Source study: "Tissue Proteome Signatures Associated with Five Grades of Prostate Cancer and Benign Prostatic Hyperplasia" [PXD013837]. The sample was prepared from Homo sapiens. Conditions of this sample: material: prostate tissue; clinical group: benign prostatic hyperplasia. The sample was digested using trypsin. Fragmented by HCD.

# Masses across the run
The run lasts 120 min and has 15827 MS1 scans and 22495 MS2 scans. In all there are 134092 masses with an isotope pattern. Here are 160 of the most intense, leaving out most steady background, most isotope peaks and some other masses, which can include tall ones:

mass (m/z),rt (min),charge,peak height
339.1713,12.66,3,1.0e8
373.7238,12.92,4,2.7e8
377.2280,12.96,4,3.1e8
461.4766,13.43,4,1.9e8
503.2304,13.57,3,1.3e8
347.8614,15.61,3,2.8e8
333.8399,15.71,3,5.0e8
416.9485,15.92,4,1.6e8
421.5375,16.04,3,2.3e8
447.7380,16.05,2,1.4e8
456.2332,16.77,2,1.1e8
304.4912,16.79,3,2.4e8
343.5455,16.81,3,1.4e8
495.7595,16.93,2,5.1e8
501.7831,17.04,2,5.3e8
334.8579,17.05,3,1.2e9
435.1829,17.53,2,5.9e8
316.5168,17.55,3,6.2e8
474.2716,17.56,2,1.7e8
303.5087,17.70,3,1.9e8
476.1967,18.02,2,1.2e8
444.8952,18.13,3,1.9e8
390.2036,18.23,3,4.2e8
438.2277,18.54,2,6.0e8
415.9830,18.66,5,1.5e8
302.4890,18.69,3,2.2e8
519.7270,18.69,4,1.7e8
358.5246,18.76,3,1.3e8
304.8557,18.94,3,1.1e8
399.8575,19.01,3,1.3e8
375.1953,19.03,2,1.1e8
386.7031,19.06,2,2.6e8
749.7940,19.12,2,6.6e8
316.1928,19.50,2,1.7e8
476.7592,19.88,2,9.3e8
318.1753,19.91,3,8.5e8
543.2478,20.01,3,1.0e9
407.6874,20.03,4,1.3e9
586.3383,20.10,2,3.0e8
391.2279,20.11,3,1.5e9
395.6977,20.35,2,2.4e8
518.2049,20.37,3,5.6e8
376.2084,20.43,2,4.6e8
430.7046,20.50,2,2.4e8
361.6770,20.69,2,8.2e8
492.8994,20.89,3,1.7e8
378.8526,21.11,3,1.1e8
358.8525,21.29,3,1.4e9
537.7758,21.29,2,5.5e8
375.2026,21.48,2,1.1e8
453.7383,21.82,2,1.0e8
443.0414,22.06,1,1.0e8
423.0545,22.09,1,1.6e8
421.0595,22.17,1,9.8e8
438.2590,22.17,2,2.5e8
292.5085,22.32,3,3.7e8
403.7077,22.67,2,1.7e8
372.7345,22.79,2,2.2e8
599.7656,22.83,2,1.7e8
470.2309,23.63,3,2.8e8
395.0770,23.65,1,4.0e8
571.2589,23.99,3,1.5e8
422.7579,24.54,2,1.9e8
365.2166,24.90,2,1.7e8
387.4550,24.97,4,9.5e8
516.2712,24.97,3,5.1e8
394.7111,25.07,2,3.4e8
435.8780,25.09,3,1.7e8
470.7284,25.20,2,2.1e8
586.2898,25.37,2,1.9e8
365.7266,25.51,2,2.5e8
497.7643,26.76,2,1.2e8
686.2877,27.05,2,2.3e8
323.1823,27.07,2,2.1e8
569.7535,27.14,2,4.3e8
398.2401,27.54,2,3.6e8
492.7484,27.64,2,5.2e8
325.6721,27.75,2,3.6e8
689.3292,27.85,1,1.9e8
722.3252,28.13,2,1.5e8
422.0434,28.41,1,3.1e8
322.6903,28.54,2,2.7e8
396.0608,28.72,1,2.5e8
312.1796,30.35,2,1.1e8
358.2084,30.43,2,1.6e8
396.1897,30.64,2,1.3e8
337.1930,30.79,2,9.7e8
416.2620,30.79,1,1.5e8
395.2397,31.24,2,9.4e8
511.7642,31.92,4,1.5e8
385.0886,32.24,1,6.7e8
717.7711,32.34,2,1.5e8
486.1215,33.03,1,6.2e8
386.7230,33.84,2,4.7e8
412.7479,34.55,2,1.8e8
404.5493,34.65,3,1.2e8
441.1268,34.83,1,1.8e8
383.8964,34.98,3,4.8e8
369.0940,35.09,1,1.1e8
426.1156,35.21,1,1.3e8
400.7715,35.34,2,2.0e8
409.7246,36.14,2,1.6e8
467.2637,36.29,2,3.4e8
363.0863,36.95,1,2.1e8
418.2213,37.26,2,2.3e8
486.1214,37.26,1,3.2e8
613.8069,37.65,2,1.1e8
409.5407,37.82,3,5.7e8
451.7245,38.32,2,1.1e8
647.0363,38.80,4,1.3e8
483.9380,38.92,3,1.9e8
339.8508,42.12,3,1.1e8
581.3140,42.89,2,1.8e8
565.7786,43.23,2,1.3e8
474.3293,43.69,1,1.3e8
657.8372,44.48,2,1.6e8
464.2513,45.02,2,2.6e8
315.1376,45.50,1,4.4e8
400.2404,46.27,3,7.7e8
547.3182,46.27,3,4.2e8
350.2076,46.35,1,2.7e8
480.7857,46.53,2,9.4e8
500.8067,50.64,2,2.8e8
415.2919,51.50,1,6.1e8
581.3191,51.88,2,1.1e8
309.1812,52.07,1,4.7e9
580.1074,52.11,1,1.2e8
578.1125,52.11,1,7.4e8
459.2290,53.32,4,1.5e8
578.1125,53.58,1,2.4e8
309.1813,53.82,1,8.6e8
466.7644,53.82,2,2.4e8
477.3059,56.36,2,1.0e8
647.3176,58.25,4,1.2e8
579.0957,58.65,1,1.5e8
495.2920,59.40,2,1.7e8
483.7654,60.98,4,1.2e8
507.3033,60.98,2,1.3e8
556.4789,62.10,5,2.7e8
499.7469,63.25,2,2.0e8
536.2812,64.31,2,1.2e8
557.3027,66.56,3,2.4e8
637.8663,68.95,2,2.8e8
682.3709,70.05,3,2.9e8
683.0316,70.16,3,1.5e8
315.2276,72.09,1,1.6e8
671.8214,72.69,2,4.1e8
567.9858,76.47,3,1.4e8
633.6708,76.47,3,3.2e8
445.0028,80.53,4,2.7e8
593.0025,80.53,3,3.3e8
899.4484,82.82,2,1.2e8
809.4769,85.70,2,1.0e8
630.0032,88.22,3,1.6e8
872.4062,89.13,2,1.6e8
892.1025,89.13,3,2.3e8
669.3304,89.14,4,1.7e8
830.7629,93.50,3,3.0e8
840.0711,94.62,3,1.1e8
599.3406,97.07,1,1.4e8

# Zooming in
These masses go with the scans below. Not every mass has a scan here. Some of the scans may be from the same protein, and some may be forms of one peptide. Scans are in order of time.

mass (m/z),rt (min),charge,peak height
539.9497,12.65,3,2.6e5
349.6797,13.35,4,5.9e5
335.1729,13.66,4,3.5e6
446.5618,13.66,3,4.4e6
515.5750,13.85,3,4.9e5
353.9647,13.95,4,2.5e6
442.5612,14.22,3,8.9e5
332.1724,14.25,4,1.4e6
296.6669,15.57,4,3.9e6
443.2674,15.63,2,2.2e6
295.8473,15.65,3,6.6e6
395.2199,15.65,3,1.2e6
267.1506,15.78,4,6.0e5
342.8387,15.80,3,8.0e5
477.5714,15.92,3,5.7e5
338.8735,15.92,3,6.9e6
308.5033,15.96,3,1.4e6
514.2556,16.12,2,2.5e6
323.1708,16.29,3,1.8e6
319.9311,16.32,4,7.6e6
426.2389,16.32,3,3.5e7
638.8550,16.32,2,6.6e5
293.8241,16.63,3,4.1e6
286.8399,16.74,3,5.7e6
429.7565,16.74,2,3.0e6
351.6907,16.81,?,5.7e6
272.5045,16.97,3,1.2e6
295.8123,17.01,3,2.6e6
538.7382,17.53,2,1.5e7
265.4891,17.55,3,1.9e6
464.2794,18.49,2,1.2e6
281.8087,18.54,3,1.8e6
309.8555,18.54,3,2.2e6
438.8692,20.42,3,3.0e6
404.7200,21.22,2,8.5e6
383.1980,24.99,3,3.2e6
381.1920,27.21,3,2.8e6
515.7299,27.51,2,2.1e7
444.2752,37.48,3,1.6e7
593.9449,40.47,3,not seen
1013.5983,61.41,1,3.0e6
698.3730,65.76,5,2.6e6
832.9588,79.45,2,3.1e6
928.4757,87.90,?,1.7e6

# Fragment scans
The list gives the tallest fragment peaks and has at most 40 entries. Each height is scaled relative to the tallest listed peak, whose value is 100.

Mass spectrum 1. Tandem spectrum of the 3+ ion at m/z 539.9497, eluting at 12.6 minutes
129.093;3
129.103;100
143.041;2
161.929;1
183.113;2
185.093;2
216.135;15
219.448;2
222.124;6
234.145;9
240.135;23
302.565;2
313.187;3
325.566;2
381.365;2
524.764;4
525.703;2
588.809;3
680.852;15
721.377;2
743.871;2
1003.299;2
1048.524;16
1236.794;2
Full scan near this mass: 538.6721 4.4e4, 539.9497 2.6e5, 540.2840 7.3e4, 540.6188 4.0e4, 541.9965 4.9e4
Ranked matches:
1. EKPSKPTEKTEESK, probability 0.90
Source protein: Isoform 5 of Calpastatin (CAST, P20810-5) (or a close relative)
Peak assignments: [(129.103, "y1-H2O"), (216.135, "y2-H2O"), (234.145, "y2"), (240.135, "b2-H2O"), (313.187, "int KPS"), (524.764, "y9^2+"), (588.809, "y10^2+"), (680.852, "y12^2+"), (721.377, "y6"), (1048.524, "y9")]

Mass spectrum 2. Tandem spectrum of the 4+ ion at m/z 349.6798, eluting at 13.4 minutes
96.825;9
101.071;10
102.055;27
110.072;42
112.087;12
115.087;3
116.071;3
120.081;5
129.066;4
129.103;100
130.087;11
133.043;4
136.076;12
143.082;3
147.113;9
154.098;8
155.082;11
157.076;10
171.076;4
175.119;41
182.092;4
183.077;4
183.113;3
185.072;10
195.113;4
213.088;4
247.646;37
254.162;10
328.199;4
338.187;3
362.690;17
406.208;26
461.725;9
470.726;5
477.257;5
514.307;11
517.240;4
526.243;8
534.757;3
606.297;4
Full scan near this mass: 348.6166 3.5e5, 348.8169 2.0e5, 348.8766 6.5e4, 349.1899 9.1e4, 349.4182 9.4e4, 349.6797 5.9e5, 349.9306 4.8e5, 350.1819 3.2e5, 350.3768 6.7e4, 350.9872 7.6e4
Ranked matches:
1. QAKQESTEYRR, probability 0.99
Source protein: Vimentin (VIM, P08670)
Peak assignments: [(101.071, "a1"), (102.055, "immonium E"), (112.087, "immonium R-NH3"), (136.076, "immonium Y"), (175.119, "y1"), (182.092, "b2-H2O"), (183.077, "b2-NH3"), (247.646, "y3^2+"), (328.199, "b3"), (362.690, "y5^2+"), (406.208, "y6^2+"), (461.725, "y7-H2O^2+"), (470.726, "y7^2+"), (477.257, "y3-NH3"), (526.243, "y8-NH3^2+"), (534.757, "y8^2+"), (606.297, "y4-NH3")]

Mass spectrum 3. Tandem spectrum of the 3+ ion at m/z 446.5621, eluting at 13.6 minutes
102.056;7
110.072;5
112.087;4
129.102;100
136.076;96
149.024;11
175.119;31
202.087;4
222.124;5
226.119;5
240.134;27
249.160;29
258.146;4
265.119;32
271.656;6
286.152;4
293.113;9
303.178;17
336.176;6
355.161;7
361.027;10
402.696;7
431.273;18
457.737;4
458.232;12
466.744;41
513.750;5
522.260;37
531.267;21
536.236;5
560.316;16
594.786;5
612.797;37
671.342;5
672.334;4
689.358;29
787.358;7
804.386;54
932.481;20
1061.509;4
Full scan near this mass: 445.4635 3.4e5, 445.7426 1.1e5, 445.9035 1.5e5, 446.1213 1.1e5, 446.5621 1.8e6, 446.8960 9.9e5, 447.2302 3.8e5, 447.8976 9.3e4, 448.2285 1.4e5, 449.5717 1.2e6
Ranked matches:
1. IYEKDEEKQR, probability 0.99
Source protein: Isoform 2 of Glyoxalase domain-containing protein 4 (GLOD4, Q9HC38-2) (or a close relative)
Peak assignments: [(102.056, "immonium E"), (112.087, "immonium R-NH3"), (136.076, "immonium Y"), (175.119, "y1"), (240.134, "int EK-H2O"), (249.160, "a2"), (258.146, "int EK"), (265.119, "int YE-CO"), (271.656, "y4-H2O^2+"), (286.152, "y2-NH3"), (293.113, "int YE"), (303.178, "y2"), (336.176, "y5-H2O^2+"), (402.696, "y6^2+"), (431.273, "y3"), (457.737, "y7-H2O^2+"), (458.232, "y7-NH3^2+"), (466.744, "y7^2+"), (522.260, "y8-H2O^2+"), (531.267, "y8^2+"), (536.236, "int YEKD"), (560.316, "y4"), (612.797, "y9^2+"), (671.342, "y5-H2O"), (672.334, "y5-NH3"), (689.358, "y5"), (787.358, "y6-NH3"), (804.386, "y6"), (932.481, "y7")]

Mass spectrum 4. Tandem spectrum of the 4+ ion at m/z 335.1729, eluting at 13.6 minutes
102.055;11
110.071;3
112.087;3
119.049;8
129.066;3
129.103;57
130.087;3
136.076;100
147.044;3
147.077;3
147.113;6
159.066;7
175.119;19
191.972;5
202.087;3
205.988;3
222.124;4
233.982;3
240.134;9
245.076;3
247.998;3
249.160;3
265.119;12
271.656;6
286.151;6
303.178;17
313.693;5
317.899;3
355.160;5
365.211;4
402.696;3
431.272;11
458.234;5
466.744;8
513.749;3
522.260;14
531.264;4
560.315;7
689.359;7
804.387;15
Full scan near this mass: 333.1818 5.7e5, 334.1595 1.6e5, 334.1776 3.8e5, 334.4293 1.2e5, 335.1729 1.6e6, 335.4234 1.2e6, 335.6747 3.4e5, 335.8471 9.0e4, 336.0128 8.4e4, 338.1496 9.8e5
The same neutral mass as scan 3, in a different charge state and at about the same time. The peaks in common include scan 3's y2, y3, y4, y5, y6, y6^2+, y7^2+ and y8^2+.
Ranked matches:
1. IYEKDEEKQR, probability 0.99
Source protein: Isoform 2 of Glyoxalase domain-containing protein 4 (GLOD4, Q9HC38-2) (or a close relative)
Peak assignments: [(102.055, "immonium E"), (112.087, "immonium R-NH3"), (136.076, "immonium Y"), (175.119, "y1"), (245.076, "int DE"), (249.160, "a2"), (271.656, "y4-H2O^2+"), (286.151, "y2-NH3"), (303.178, "y2"), (402.696, "y6^2+"), (431.272, "y3"), (458.234, "y7-NH3^2+"), (466.744, "y7^2+"), (522.260, "y8-H2O^2+"), (531.264, "y8^2+"), (560.315, "y4"), (689.359, "y5"), (804.387, "y6")]

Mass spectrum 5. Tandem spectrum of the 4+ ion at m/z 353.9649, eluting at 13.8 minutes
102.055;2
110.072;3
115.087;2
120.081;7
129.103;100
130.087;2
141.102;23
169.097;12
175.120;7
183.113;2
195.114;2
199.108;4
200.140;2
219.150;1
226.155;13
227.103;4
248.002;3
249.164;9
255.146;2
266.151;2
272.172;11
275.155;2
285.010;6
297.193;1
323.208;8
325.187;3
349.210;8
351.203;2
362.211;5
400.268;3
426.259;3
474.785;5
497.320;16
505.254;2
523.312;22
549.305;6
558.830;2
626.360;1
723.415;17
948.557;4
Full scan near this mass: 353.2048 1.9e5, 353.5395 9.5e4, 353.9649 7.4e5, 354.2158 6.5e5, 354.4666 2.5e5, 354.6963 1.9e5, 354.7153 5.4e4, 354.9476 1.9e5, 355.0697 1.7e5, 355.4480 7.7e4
Ranked matches:
1. AKPAPPKPEPRPK, probability 0.99
Source protein: High mobility group nucleosome-binding domain-containing protein 4 (HMGN4, O00479)
Peak assignments: [(102.055, "immonium E"), (129.103, "y1-H2O"), (130.087, "y1-NH3"), (183.113, "b2-NH3"), (200.140, "b2"), (226.155, "y2-H2O"), (249.164, "y4^2+"), (266.151, "int PAP"), (297.193, "b3"), (323.208, "int PPK"), (349.210, "y9^3+"), (351.203, "b4-NH3"), (362.211, "y6^2+"), (400.268, "y3"), (426.259, "y7^2+"), (474.785, "y8^2+"), (497.320, "y4"), (523.312, "y9^2+"), (549.305, "int PPKPE"), (558.830, "y10^2+"), (626.360, "y5"), (723.415, "y6"), (948.557, "y8")]

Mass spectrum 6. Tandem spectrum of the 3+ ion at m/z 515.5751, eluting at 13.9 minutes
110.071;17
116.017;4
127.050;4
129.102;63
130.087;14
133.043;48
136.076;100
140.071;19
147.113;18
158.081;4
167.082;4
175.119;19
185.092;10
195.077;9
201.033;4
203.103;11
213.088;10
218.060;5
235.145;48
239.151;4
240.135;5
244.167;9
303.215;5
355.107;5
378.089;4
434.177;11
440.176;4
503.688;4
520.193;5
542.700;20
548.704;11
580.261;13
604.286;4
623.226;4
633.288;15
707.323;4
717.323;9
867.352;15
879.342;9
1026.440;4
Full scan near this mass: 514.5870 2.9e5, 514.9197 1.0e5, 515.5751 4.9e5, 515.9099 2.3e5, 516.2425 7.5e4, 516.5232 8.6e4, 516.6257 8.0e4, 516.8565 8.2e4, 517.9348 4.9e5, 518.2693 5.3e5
Ranked matches:
1. YVQKDGHHC(cam)C(cam)LK, probability 0.90
Source protein: Four and a half LIM domains protein 1 (FHL1, Q13642)
Peak assignments: [(110.071, "immonium H"), (129.102, "y1-H2O"), (130.087, "y1-NH3"), (133.043, "immonium C(cam)"), (136.076, "immonium Y"), (147.113, "y1"), (235.145, "a2"), (580.261, "y4"), (633.288, "y10-NH3^2+"), (717.323, "y5"), (1026.440, "y8")]

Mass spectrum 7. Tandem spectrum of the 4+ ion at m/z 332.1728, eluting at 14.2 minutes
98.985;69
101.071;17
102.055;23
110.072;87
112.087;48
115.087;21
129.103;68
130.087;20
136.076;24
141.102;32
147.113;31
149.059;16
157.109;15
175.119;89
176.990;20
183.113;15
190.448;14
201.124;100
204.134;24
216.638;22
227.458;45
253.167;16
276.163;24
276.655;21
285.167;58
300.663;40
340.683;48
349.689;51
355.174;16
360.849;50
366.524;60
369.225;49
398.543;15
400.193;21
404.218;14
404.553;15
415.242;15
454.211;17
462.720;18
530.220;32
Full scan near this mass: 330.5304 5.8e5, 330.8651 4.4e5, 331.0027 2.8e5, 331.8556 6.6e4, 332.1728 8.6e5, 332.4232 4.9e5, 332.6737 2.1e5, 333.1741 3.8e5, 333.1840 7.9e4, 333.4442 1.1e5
Ranked matches:
1. DLRQDEHTRR, probability 0.99
Source protein: Rho-related GTP-binding protein RhoC (RHOC, P08134)
Peak assignments: [(101.071, "immonium Q"), (102.055, "immonium E"), (110.072, "immonium H"), (112.087, "immonium R-NH3"), (157.109, "y1-H2O"), (175.119, "y1"), (190.448, "y4^3+"), (201.124, "a2"), (216.638, "y3^2+"), (276.163, "y4-H2O^2+"), (276.655, "y4-NH3^2+"), (285.167, "y4^2+"), (340.683, "y5-H2O^2+"), (349.689, "y5^2+"), (366.524, "y8^3+"), (400.193, "int RQD"), (404.218, "y9^3+"), (404.553, "y9^3+ M+1"), (415.242, "y3-NH3"), (462.720, "y7-NH3^2+")]

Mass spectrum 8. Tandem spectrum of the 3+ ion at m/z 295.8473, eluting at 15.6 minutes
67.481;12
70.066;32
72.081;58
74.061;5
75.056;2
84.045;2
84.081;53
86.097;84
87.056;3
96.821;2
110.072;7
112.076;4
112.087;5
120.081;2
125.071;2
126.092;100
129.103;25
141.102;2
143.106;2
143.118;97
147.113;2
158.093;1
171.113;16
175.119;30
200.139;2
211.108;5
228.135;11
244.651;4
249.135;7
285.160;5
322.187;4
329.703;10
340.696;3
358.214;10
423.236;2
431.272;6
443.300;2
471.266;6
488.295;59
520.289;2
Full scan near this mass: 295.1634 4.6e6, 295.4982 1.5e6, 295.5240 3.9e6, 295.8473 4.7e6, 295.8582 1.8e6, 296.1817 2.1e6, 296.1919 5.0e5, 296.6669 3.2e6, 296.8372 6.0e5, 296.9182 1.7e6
Ranked matches:
1. GLGVQAGRK, probability 0.90
Source protein: Melanoma-associated antigen E1 (MAGEE1, Q9HCI5)
Peak assignments: [(72.081, "immonium V"), (74.061, "y1^2+"), (84.045, "immonium Q-NH3"), (84.081, "immonium K-NH3"), (86.097, "immonium L/I"), (112.087, "immonium R-NH3"), (129.103, "y1-H2O"), (143.118, "a2"), (147.113, "y1"), (171.113, "b2"), (200.139, "a3"), (228.135, "b3"), (329.703, "y6^2+"), (358.214, "y7^2+"), (431.272, "y4")]

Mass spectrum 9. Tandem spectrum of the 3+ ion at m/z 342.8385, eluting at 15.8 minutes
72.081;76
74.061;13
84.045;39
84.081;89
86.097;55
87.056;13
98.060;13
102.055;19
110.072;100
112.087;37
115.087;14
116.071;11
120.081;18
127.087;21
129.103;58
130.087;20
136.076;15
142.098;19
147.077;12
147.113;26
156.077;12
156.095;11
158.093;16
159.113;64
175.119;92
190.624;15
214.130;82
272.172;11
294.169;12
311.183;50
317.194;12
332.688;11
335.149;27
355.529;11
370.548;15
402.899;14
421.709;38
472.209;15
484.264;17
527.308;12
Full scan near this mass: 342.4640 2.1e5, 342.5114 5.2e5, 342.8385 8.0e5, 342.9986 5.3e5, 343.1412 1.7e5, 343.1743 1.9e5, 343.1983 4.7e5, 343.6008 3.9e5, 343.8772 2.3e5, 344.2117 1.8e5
Ranked matches:
1. GPRPFHC(cam)R, probability 0.90
Source protein: Histidine-rich glycoprotein (HRG, P04196)
Peak assignments: [(110.072, "immonium H"), (112.087, "immonium R-NH3"), (120.081, "immonium F"), (127.087, "a2"), (156.095, "b3^2+"), (158.093, "y1-NH3"), (175.119, "y1"), (311.183, "b3"), (335.149, "y2"), (472.209, "y3")]

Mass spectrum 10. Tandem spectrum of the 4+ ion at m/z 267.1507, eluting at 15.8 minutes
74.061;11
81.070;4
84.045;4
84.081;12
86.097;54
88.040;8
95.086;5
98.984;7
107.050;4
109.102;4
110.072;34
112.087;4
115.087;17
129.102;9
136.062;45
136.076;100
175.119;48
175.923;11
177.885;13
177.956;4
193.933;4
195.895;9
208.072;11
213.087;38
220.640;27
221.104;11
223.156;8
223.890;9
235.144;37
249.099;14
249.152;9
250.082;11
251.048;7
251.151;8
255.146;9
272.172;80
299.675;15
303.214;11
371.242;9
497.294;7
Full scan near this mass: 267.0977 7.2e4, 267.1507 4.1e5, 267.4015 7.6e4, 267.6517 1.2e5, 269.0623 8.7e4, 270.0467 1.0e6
Ranked matches:
1. AAPDITGHKR, probability 0.99
Source protein: Neuroplastin (NPTN, Q9Y639)
Peak assignments: [(74.061, "immonium T"), (84.081, "immonium K-NH3"), (86.097, "immonium L/I"), (88.040, "immonium D"), (110.072, "immonium H"), (112.087, "immonium R-NH3"), (115.087, "a2"), (175.119, "y1"), (220.640, "y3^2+"), (249.152, "y4^2+"), (299.675, "y5^2+"), (303.214, "y2"), (497.294, "y4")]

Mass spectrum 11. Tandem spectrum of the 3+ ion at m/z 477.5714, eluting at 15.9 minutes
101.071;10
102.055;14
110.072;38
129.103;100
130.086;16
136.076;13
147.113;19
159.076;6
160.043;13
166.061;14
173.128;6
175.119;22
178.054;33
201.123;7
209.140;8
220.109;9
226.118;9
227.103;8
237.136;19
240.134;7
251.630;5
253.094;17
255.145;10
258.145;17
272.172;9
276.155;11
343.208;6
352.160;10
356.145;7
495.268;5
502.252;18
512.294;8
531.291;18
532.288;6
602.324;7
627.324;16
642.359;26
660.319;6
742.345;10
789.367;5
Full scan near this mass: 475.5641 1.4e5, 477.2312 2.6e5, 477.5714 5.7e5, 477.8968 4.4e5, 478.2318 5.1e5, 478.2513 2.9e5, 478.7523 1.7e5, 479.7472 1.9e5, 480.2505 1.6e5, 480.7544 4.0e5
Ranked matches:
1. IRDAGNDSASTAPR, probability 0.99
Source protein: Oxidation resistance protein 1 (OXR1, Q8N573)
Peak assignments: [(175.119, "y1"), (255.145, "y2-NH3"), (272.172, "y2"), (343.208, "y3"), (495.268, "b5-H2O"), (531.291, "y5"), (602.324, "y6"), (627.324, "b6"), (742.345, "b7")]

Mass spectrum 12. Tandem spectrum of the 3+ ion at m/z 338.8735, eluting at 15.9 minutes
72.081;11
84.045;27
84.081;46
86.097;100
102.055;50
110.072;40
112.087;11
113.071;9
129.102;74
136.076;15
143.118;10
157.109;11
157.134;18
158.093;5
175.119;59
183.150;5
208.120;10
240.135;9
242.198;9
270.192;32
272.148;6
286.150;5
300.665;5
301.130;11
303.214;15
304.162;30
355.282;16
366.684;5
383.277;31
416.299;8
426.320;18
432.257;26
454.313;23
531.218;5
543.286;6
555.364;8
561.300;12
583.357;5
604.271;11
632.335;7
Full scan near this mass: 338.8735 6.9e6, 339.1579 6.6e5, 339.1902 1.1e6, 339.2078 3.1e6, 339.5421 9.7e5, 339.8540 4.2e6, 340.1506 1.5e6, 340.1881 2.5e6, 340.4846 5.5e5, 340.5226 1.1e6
Ranked matches:
1. RLLAEKER, probability 0.99
Source protein: Prelamin-A/C (LMNA, P02545)
Peak assignments: [(84.045, "immonium E-H2O"), (84.081, "immonium K-NH3"), (86.097, "immonium L/I"), (102.055, "immonium E"), (112.087, "immonium R-NH3"), (157.109, "y1-H2O"), (158.093, "y1-NH3"), (175.119, "y1"), (208.120, "y3-NH3^2+"), (242.198, "a2"), (270.192, "b2"), (272.148, "y4-H2O^2+"), (286.150, "y2-H2O"), (304.162, "y2"), (355.282, "a3"), (383.277, "b3"), (426.320, "a4"), (432.257, "y3"), (454.313, "b4"), (543.286, "y4-H2O"), (555.364, "a5"), (561.300, "y4"), (583.357, "b5"), (632.335, "y5")]

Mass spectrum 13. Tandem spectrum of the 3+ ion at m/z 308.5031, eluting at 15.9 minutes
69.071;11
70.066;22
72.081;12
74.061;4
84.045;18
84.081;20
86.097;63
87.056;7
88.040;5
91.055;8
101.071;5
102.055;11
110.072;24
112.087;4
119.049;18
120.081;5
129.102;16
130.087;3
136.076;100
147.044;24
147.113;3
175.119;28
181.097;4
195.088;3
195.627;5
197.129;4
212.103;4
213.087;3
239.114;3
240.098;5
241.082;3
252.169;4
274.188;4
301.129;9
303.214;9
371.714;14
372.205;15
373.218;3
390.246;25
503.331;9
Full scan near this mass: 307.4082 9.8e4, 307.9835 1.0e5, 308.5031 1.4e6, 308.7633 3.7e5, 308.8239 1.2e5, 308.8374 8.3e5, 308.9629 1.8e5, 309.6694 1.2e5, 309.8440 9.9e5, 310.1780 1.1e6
Ranked matches:
1. YQEISKR, probability 0.95
Source protein: NADH dehydrogenase [ubiquinone] 1 alpha subcomplex subunit 7 (NDUFA7, O95182)
Peak assignments: [(84.045, "immonium E-H2O"), (84.081, "immonium K-NH3"), (86.097, "immonium L/I"), (101.071, "immonium Q"), (102.055, "immonium E"), (112.087, "immonium R-NH3"), (136.076, "immonium Y"), (175.119, "y1"), (195.627, "y3^2+"), (252.169, "y4^2+"), (303.214, "y2"), (371.714, "y6-H2O^2+"), (372.205, "y6-NH3^2+"), (373.218, "y3-NH3"), (390.246, "y3"), (503.331, "y4")]

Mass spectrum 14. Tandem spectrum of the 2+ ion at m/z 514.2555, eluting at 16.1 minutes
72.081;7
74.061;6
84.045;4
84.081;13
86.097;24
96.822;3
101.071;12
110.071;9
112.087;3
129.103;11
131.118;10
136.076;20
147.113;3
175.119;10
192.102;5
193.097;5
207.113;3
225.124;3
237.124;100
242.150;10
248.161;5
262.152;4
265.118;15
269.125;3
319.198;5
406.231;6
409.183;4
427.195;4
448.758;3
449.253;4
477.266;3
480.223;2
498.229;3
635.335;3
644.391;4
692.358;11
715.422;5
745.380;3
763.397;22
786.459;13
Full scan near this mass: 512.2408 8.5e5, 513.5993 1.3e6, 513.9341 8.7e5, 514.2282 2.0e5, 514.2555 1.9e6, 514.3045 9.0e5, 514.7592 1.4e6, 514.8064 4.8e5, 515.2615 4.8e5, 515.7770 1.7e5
Ranked matches:
1. TYAGGTASATK, probability 0.99
Source protein: Isoform 5 of Calpastatin (CAST, P20810-5)
Peak assignments: [(74.061, "a1"), (84.081, "immonium K-NH3"), (129.103, "y1-H2O"), (136.076, "immonium Y"), (147.113, "y1"), (237.124, "a2"), (248.161, "y2"), (265.118, "b2"), (319.198, "y3"), (406.231, "y4"), (477.266, "y5"), (635.335, "y7"), (692.358, "y8"), (745.380, "y9-H2O"), (763.397, "y9")]

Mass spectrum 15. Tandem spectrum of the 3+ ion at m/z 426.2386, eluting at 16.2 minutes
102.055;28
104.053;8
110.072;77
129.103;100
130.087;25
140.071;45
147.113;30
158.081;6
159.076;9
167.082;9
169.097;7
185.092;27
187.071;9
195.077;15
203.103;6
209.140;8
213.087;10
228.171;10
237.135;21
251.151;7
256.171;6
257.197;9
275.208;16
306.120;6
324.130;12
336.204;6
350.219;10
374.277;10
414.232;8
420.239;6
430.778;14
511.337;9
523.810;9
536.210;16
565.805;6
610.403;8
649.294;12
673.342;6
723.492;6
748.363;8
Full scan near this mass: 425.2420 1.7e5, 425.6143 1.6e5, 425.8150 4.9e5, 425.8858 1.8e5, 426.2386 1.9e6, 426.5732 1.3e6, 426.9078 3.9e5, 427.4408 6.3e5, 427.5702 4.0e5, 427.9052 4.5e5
Ranked matches:
1. ETGEHLVHVKK, probability 0.99
Source protein: Filamin-A (FLNA, P21333)
Peak assignments: [(102.055, "a1"), (110.072, "immonium H"), (129.103, "y1-H2O"), (130.087, "y1-NH3"), (147.113, "y1"), (159.076, "int TG"), (187.071, "int GE"), (203.103, "a2"), (209.140, "int VH-CO"), (213.087, "b2-H2O"), (228.171, "int VK"), (237.135, "int VH"), (251.151, "int HL"), (256.171, "y4^2+"), (257.197, "y2-H2O"), (275.208, "y2"), (306.120, "int GEH-H2O"), (324.130, "int GEH"), (336.204, "int VHV"), (350.219, "int HLV"), (374.277, "y3"), (420.239, "p-H2O^3+"), (430.778, "y7^2+"), (511.337, "y4"), (523.810, "y9^2+"), (536.210, "b5-H2O"), (565.805, "b10^2+"), (610.403, "y5"), (649.294, "b6-H2O"), (723.492, "y6"), (748.363, "b7-H2O")]

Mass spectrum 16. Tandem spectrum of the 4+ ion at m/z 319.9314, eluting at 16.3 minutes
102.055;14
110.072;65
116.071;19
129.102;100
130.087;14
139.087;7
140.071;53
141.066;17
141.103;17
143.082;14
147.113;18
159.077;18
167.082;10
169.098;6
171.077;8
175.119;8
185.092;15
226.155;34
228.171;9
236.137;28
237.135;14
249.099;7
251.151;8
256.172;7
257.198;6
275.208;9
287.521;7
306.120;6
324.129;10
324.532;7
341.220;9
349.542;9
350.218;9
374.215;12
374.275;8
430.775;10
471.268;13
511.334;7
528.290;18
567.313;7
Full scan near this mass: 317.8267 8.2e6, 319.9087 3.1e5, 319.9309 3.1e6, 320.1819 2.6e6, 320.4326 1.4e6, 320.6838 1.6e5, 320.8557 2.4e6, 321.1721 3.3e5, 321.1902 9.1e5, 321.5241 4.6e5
The same neutral mass as scan 15, in a different charge state and at about the same time. Recurring here: scan 15's y1, y2, y3, y4, y4^2+ and y7^2+.
Ranked matches:
1. ETGEHLVHVKK, probability 0.99
Source protein: Filamin-A (FLNA, P21333)
Peak assignments: [(102.055, "a1"), (110.072, "immonium H"), (129.102, "y1-H2O"), (130.087, "y1-NH3"), (147.113, "y1"), (256.172, "y4^2+"), (257.198, "y2-H2O"), (275.208, "y2"), (287.521, "y7^3+"), (306.120, "int GEH-H2O"), (324.129, "int GEH"), (349.542, "y9^3+"), (350.218, "int HLV"), (374.275, "y3"), (430.775, "y7^2+"), (511.334, "y4")]

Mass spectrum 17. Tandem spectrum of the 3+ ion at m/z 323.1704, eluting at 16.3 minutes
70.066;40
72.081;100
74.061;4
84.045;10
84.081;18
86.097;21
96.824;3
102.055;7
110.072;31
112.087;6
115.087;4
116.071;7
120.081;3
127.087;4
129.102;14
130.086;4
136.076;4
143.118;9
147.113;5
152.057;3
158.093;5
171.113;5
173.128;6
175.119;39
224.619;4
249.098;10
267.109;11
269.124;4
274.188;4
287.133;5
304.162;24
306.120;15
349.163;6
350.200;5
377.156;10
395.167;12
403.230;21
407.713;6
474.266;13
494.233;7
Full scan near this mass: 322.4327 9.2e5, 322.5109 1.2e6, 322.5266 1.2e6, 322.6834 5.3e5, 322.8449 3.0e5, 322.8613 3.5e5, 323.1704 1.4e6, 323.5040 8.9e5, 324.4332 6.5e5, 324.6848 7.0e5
Ranked matches:
1. EHGAVAVER, probability 0.99
Source protein: NSFL1 cofactor p47 (NSFL1C, Q9UNZ2)
Peak assignments: [(72.081, "immonium V"), (84.045, "immonium E-H2O"), (102.055, "a1"), (110.072, "immonium H"), (112.087, "immonium R-NH3"), (143.118, "int AV-CO"), (158.093, "y1-NH3"), (171.113, "int AV"), (175.119, "y1"), (249.098, "b2-H2O"), (267.109, "b2"), (287.133, "y2-NH3"), (304.162, "y2"), (306.120, "b3-H2O"), (377.156, "b4-H2O"), (395.167, "b4"), (403.230, "y3"), (474.266, "y4"), (494.233, "b5")]

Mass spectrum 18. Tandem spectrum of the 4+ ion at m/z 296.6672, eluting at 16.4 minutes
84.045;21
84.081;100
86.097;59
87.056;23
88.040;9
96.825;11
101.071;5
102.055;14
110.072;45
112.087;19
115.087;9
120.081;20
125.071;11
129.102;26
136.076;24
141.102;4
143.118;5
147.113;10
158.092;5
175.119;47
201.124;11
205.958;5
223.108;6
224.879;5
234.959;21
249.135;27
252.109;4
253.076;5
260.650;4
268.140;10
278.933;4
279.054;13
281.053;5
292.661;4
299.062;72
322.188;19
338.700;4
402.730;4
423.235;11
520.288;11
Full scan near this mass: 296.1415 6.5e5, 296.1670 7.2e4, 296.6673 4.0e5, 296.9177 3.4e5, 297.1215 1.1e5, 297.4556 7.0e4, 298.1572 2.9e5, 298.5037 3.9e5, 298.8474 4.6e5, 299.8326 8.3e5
Ranked matches:
1. KHNQRPTFR, probability 0.99
Source protein: Filamin-A (FLNA, P21333)
Peak assignments: [(84.045, "immonium Q-NH3"), (84.081, "immonium K-NH3"), (87.056, "immonium N"), (101.071, "immonium Q"), (110.072, "immonium H"), (112.087, "immonium R-NH3"), (120.081, "immonium F"), (125.071, "b2-NH3^2+"), (158.092, "y1-NH3"), (175.119, "y1"), (249.135, "b2-NH3"), (260.650, "y4^2+"), (322.188, "y2"), (338.700, "y5^2+"), (402.730, "y6^2+"), (423.235, "y3"), (520.288, "y4")]

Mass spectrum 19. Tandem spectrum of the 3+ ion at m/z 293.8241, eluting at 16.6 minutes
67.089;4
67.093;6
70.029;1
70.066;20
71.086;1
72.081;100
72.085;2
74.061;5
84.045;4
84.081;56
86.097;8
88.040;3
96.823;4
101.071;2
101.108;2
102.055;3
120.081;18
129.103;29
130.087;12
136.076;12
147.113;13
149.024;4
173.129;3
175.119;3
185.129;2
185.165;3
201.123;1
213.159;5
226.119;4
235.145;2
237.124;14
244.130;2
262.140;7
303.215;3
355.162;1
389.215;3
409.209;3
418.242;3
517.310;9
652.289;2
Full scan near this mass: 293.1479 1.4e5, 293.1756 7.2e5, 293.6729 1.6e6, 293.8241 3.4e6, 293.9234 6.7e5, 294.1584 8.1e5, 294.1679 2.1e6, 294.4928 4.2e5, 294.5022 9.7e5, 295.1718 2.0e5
Ranked matches:
1. VKENFDK, probability 0.98
Source protein: Retinol-binding protein 4 (RBP4, P02753) (or a close relative)
Peak assignments: [(72.081, "immonium V"), (74.061, "y1^2+"), (84.045, "immonium E-H2O"), (84.081, "immonium K-NH3"), (88.040, "immonium D"), (101.108, "immonium K"), (102.055, "immonium E"), (120.081, "immonium F"), (129.103, "y1-H2O"), (130.087, "y1-NH3"), (147.113, "y1"), (244.130, "y2-H2O"), (262.140, "y2"), (409.209, "y3"), (652.289, "y5")]

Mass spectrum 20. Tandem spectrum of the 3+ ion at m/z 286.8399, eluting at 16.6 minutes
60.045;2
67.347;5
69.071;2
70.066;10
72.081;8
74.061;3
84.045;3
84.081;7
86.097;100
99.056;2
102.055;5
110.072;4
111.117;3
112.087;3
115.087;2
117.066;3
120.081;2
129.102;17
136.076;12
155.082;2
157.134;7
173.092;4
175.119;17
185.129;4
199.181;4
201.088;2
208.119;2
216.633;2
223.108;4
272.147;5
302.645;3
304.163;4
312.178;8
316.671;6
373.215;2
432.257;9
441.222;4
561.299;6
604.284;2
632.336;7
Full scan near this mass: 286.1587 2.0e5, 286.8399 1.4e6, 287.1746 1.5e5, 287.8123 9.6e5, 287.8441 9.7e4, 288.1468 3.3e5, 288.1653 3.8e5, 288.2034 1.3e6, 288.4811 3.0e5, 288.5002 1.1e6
Relative to scan 12, this peptide measures about 156.10 Da lighter. The peaks in common include that scan's y1, y2, y3, y4 and y5.
Ranked matches:
1. LLAEKER, probability 0.99
Source protein: Prelamin-A/C (LMNA, P02545)
Peak assignments: [(84.045, "immonium E-H2O"), (84.081, "immonium K-NH3"), (86.097, "immonium L/I"), (102.055, "immonium E"), (112.087, "immonium R-NH3"), (157.134, "int LA-CO"), (173.092, "int AE-CO"), (175.119, "y1"), (185.129, "int LA"), (199.181, "a2"), (201.088, "int AE"), (208.119, "y3-NH3^2+"), (216.633, "y3^2+"), (272.147, "y4-H2O^2+"), (304.163, "y2"), (316.671, "y5^2+"), (373.215, "y6^2+"), (432.257, "y3"), (561.299, "y4"), (632.336, "y5")]

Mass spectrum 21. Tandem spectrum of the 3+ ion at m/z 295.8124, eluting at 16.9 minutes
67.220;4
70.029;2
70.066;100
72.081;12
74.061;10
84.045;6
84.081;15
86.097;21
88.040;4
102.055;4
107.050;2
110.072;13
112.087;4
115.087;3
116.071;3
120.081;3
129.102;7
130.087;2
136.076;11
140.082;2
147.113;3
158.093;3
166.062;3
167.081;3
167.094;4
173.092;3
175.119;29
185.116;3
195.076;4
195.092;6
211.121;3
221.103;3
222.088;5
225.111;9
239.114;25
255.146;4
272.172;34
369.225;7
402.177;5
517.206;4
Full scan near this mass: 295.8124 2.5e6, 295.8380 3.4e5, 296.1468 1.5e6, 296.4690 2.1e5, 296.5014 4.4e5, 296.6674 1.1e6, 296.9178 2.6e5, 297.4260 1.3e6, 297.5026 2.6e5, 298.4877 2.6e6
Ranked matches:
1. THYDPPR, probability 0.98
Source protein: Heterogeneous nuclear ribonucleoprotein H (HNRNPH1, P31943) (or a close relative)
Peak assignments: [(70.066, "immonium P"), (74.061, "a1"), (88.040, "immonium D"), (110.072, "immonium H"), (112.087, "immonium R-NH3"), (136.076, "immonium Y"), (158.093, "y1-NH3"), (175.119, "y1"), (185.116, "y3^2+"), (211.121, "a2"), (221.103, "b2-H2O"), (239.114, "b2"), (255.146, "y2-NH3"), (272.172, "y2"), (369.225, "y3"), (402.177, "b3"), (517.206, "b4")]

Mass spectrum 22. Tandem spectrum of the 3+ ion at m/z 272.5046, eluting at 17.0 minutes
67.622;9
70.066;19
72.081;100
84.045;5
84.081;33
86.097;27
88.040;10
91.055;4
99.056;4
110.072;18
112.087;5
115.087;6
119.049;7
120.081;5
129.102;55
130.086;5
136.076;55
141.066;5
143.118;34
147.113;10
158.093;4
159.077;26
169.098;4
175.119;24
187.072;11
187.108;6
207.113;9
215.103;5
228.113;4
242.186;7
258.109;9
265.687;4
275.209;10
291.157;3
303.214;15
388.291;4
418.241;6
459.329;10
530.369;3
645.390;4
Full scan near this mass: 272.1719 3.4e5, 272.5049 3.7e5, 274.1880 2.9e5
Ranked matches:
1. AVDAALKK, probability 0.99
Source protein: Isoform LMW of Kininogen-1 (KNG1, P01042-2) (or a close relative)
Peak assignments: [(72.081, "immonium V"), (84.081, "immonium K-NH3"), (86.097, "immonium L/I"), (88.040, "immonium D"), (129.102, "y1-H2O"), (130.086, "y1-NH3"), (143.118, "a2"), (147.113, "y1"), (258.109, "int DAA"), (265.687, "y5^2+"), (275.209, "y2"), (388.291, "y3"), (459.329, "y4"), (530.369, "y5"), (645.390, "y6")]

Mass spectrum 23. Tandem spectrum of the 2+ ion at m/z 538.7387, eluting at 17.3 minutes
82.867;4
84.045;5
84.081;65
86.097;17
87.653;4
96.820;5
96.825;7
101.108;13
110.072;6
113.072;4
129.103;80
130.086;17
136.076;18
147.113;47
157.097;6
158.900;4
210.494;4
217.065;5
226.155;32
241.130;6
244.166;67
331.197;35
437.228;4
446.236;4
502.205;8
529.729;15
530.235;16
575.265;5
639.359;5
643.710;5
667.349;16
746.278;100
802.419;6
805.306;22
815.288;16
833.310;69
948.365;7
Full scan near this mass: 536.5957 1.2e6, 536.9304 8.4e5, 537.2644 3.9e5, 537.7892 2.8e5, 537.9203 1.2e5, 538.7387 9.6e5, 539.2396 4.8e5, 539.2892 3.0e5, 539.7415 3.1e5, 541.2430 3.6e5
Ranked matches:
1. C(pyrocam)TTREDSPK, probability 0.70
Source protein: Four and a half LIM domains protein 1 (FHL1, Q13642), if the peptide is right
Peak assignments: [(84.045, "immonium E-H2O"), (84.081, "immonium K-NH3"), (101.108, "immonium K"), (129.103, "y1-H2O"), (130.086, "y1-NH3"), (147.113, "y1"), (217.065, "a2"), (226.155, "y2-H2O"), (244.166, "y2"), (331.197, "y3"), (502.205, "b4"), (529.729, "p-H2O^2+"), (530.235, "p-H2O^2+ M+1"), (575.265, "y5"), (746.278, "b6"), (833.310, "b7")]

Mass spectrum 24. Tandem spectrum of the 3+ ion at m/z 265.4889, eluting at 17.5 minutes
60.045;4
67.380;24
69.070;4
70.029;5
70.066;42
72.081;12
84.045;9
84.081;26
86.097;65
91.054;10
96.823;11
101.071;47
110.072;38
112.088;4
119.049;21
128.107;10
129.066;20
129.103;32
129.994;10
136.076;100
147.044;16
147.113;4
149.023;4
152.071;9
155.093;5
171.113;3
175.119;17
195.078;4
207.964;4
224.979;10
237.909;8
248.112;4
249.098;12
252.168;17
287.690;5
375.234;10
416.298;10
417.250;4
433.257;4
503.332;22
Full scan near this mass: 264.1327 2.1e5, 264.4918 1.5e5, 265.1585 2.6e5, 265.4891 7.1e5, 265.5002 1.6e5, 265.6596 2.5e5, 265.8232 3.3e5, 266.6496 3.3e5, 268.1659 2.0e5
Ranked matches:
1. YGASLRK, probability 0.95
Source protein: Large ribosomal subunit protein eL43 (RPL37A, P61513)
Peak assignments: [(60.045, "immonium S"), (84.081, "immonium K-NH3"), (86.097, "immonium L/I"), (112.088, "immonium R-NH3"), (129.103, "y1-H2O"), (136.076, "immonium Y"), (147.113, "y1"), (252.168, "y4^2+"), (287.690, "y5^2+"), (416.298, "y3"), (503.332, "y4")]

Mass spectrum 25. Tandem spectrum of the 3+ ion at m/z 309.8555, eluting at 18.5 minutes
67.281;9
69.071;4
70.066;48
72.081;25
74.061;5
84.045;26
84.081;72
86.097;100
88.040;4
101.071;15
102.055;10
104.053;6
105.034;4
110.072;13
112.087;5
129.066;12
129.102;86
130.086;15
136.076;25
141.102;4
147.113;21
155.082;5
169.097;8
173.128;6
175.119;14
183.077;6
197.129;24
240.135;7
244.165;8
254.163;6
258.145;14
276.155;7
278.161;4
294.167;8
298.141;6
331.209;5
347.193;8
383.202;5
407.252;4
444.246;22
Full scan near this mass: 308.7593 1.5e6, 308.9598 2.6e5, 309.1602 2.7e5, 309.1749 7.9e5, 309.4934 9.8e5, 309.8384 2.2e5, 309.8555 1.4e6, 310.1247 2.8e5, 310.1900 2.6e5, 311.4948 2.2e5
Ranked matches:
1. EIIKPAEK, probability 0.99
Source protein: Periostin (POSTN, Q15063)
Peak assignments: [(70.066, "immonium P"), (74.061, "y1^2+"), (84.045, "immonium E-H2O"), (84.081, "immonium K-NH3"), (86.097, "immonium L/I"), (102.055, "a1"), (129.102, "y1-H2O"), (130.086, "y1-NH3"), (147.113, "y1"), (258.145, "y2-H2O"), (276.155, "y2"), (278.161, "y5-NH3^2+"), (298.141, "int PAE"), (347.193, "y3"), (444.246, "y4")]

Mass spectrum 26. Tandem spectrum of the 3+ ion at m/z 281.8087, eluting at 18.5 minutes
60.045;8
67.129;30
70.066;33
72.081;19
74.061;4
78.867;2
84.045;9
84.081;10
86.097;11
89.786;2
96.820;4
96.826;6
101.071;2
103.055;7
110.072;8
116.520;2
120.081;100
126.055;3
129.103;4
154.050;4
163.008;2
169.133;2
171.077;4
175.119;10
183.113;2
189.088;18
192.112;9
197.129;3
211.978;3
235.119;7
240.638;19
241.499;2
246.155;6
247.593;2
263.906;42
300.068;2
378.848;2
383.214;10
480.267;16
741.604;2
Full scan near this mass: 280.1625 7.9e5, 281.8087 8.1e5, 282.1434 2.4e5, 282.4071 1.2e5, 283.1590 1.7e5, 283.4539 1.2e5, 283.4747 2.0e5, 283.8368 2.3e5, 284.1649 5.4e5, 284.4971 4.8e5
Ranked matches:
1. FSEPHAR, probability 0.90
Source protein: cAMP-dependent protein kinase catalytic subunit alpha (PRKACA, P17612) (or a close relative)
Peak assignments: [(60.045, "immonium S"), (70.066, "immonium P"), (84.045, "immonium E-H2O"), (110.072, "immonium H"), (120.081, "immonium F"), (175.119, "y1"), (192.112, "y3^2+"), (235.119, "int PH"), (240.638, "y4^2+"), (246.155, "y2"), (383.214, "y3"), (480.267, "y4")]

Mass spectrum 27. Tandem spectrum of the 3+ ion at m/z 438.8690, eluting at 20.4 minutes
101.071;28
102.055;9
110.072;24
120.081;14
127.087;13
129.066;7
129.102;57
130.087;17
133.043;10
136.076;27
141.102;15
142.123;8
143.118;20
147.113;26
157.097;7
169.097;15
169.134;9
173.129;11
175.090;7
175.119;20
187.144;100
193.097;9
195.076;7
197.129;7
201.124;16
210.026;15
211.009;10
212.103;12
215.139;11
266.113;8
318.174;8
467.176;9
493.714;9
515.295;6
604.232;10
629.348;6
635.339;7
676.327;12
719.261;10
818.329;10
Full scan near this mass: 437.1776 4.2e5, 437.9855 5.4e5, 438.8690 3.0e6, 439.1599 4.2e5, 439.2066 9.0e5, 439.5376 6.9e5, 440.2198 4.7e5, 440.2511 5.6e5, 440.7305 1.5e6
Ranked matches:
1. TINPAVDHC(cam)C(cam)K, probability 0.99
Source protein: Afamin (AFM, P43652)
Peak assignments: [(110.072, "immonium H"), (129.102, "y1-H2O"), (130.087, "y1-NH3"), (133.043, "immonium C(cam)"), (147.113, "y1"), (187.144, "a2"), (197.129, "b2-H2O"), (215.139, "b2"), (467.176, "y3"), (493.714, "y8^2+"), (604.232, "y4"), (719.261, "y5"), (818.329, "y6")]

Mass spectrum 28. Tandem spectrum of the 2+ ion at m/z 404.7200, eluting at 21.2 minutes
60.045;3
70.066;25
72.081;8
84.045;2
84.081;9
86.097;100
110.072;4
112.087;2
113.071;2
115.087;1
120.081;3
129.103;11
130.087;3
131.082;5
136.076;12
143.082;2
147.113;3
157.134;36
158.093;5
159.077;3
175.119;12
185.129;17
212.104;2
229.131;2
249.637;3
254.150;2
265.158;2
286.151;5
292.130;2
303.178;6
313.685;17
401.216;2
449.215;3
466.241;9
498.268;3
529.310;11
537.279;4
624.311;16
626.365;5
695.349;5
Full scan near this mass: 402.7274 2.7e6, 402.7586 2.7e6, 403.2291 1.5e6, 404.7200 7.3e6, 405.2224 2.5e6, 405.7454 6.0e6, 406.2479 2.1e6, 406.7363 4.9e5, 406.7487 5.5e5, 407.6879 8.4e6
Ranked matches:
1. LASAYGAR, probability 0.99
Source protein: Galectin-3-binding protein (LGALS3BP, Q08380)
Peak assignments: [(60.045, "immonium S"), (86.097, "immonium L/I"), (112.087, "immonium R-NH3"), (131.082, "int AS-CO"), (136.076, "immonium Y"), (157.134, "a2"), (158.093, "y1-NH3"), (159.077, "int AS"), (175.119, "y1"), (185.129, "b2"), (229.131, "y2-NH3"), (254.150, "b3-H2O"), (286.151, "y3-NH3"), (292.130, "int AYG"), (303.178, "y3"), (449.215, "y4-NH3"), (466.241, "y4"), (537.279, "y5"), (624.311, "y6"), (695.349, "y7")]

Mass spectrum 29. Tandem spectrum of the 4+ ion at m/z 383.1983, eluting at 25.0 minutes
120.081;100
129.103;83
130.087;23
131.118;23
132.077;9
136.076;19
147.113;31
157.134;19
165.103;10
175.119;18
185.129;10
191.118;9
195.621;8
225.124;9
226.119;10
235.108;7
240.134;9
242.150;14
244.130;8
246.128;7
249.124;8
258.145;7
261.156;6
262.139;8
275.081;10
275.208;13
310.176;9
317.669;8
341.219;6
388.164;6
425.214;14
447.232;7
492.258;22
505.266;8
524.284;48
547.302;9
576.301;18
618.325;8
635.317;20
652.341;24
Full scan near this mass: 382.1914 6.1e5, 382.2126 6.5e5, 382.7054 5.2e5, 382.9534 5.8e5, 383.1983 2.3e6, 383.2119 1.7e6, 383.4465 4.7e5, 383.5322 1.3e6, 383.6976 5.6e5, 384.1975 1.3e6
Ranked matches:
1. IPERGQC(cam)IIN(deam)SNK, probability 0.40
2. IPERGQC(cam)IINSN(deam)K, probability 0.30
3. HLAEEYGERAINK, probability 0.05
Source protein: Afamin (AFM, P43652), if the peptide is right
Peak assignments (best match): [(129.103, "y1-H2O"), (130.087, "y1-NH3"), (147.113, "y1"), (240.134, "b4-NH3^2+"), (244.130, "y2-NH3"), (261.156, "y2"), (425.214, "y7^2+"), (576.301, "y5"), (635.317, "b11^2+")]

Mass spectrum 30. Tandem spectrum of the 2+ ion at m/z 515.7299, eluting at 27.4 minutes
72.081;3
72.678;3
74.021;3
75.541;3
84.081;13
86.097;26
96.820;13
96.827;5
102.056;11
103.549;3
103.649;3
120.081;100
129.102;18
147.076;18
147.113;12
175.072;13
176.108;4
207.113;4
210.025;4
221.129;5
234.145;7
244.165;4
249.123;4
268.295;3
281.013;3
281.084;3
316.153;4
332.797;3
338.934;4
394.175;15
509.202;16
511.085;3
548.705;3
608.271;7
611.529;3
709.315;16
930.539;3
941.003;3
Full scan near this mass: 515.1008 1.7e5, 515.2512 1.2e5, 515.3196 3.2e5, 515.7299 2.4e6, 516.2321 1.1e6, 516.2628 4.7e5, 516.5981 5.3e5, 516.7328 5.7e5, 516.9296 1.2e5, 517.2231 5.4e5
Ranked matches:
1. SSFTVDC(cam)SK, probability 0.99
Source protein: Filamin-A (FLNA, P21333)
Peak assignments: [(72.081, "immonium V"), (84.081, "immonium K-NH3"), (120.081, "immonium F"), (129.102, "y1-H2O"), (147.076, "a2"), (147.113, "y1"), (175.072, "b2"), (221.129, "int FT-CO"), (234.145, "y2"), (249.123, "int FT"), (316.153, "int TVD"), (394.175, "y3"), (509.202, "y4"), (608.271, "y5"), (709.315, "y6")]

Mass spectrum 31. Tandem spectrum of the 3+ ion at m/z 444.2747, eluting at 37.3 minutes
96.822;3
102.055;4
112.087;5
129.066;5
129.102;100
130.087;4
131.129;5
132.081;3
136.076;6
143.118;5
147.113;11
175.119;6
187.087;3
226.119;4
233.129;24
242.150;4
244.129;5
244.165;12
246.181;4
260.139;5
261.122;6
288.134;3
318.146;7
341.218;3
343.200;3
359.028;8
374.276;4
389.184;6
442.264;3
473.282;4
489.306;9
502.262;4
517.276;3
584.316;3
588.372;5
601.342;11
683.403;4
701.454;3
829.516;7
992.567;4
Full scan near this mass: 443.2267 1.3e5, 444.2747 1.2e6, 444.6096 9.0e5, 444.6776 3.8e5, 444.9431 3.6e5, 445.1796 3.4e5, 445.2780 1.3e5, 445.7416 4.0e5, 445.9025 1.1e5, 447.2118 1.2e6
Ranked matches:
1. LKPYGALVDKVK, probability 0.99
Source protein: Collagen alpha-1(VI) chain (COL6A1, P12109)
Peak assignments: [(129.102, "y1-H2O"), (130.087, "y1-NH3"), (136.076, "immonium Y"), (147.113, "y1"), (246.181, "y2"), (374.276, "y3"), (489.306, "y4"), (588.372, "y5"), (701.454, "y6"), (829.516, "y8")]

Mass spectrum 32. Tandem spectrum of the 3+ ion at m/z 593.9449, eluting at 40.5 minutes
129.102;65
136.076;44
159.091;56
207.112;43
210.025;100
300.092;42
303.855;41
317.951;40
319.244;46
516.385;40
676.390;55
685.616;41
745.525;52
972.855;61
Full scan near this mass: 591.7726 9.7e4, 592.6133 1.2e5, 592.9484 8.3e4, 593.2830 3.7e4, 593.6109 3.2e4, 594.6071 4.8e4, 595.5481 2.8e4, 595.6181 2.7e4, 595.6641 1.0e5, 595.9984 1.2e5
Ranked matches:
1. KPVRVC(cam)DAC(cam)FN(deam)DLQG, probability 0.25
2. KPVRVC(cam)DAC(cam)FNDLQ(deam)G, probability 0.10
3. KPVRVC(cam)DAC(cam)FNDLQG with an M+1 precursor, probability 0.05
Source protein: Early endosome antigen 1 (EEA1, Q15075), if the peptide is right
Peak assignments (best match): no ion series assigned

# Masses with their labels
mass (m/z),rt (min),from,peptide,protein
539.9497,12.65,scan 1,EKPSKPTEKTEESK,CAST (or a close relative)
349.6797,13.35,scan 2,QAKQESTEYRR,VIM
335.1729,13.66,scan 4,IYEKDEEKQR,GLOD4 (or a close relative)
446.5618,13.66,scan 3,IYEKDEEKQR,GLOD4 (or a close relative)
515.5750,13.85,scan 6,YVQKDGHHC(cam)C(cam)LK,FHL1
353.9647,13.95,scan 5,AKPAPPKPEPRPK,HMGN4
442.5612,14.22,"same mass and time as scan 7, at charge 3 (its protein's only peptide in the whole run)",DLRQDEHTRR,RHOC (rests on one peptide)
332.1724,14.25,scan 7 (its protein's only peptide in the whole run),DLRQDEHTRR,RHOC (rests on one peptide)
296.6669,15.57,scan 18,KHNQRPTFR,FLNA
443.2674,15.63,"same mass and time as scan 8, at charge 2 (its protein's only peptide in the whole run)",GLGVQAGRK,MAGEE1 (rests on one peptide)
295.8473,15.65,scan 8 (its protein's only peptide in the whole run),GLGVQAGRK,MAGEE1 (rests on one peptide)
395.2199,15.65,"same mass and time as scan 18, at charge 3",KHNQRPTFR,FLNA
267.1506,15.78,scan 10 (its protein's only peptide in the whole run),AAPDITGHKR,NPTN (rests on one peptide)
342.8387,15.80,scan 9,GPRPFHC(cam)R,HRG
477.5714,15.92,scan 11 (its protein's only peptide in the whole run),IRDAGNDSASTAPR,OXR1 (rests on one peptide)
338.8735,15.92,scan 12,RLLAEKER,LMNA
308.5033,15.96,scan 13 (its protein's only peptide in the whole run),YQEISKR,NDUFA7 (rests on one peptide)
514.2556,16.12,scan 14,TYAGGTASATK,CAST
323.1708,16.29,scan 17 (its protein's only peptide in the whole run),EHGAVAVER,NSFL1C (rests on one peptide)
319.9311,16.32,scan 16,ETGEHLVHVKK,FLNA
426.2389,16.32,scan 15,ETGEHLVHVKK,FLNA
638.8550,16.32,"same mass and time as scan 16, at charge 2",ETGEHLVHVKK,FLNA
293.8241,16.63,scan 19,VKENFDK,RBP4 (or a close relative)
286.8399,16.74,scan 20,LLAEKER,LMNA
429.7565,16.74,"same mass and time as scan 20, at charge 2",LLAEKER,LMNA
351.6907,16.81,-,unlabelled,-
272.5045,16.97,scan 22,AVDAALKK,KNG1 (or a close relative)
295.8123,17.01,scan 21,THYDPPR,HNRNPH1 (or a close relative)
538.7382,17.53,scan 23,C(pyrocam)TTREDSPK (uncertain),"FHL1, if the peptide is right"
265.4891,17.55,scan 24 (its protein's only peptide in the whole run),YGASLRK,RPL37A (rests on one peptide)
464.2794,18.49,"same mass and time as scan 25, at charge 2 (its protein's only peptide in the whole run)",EIIKPAEK,POSTN (rests on one peptide)
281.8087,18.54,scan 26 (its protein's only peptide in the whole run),FSEPHAR,PRKACA (or a close relative) (rests on one peptide)
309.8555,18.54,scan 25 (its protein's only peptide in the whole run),EIIKPAEK,POSTN (rests on one peptide)
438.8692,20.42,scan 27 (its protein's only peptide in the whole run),TINPAVDHC(cam)C(cam)K,AFM (rests on one peptide)
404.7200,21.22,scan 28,LASAYGAR,LGALS3BP
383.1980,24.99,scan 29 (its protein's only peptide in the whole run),IPERGQC(cam)IIN(deam)SNK (only a guess),"AFM, if the peptide is right (rests on one peptide)"
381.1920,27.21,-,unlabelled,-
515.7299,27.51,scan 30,SSFTVDC(cam)SK,FLNA
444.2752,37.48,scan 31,LKPYGALVDKVK,COL6A1
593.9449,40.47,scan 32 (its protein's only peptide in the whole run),KPVRVC(cam)DAC(cam)FN(deam)DLQG (only a guess),"EEA1, if the peptide is right (rests on one peptide)"
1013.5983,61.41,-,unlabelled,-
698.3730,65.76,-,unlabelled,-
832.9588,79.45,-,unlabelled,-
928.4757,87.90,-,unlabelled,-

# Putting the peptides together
- Scans 1 and 14: 2 peptides of Isoform 5 of Calpastatin (CAST, P20810-5). These scans cover residues 60-70 and 431-444 of its 756 residues. 1 of the peptides could also come from a close relative.
- Scans 12 and 20: 2 peptides of Prelamin-A/C (LMNA, P02545). These scans cover residues 336-343 of its 664 residues.
- Scans 15, 16, 18 and 30: 3 peptides of Filamin-A (FLNA, P21333). These scans cover residues 92-100, 2015-2025 and 2576-2584 of its 2647 residues.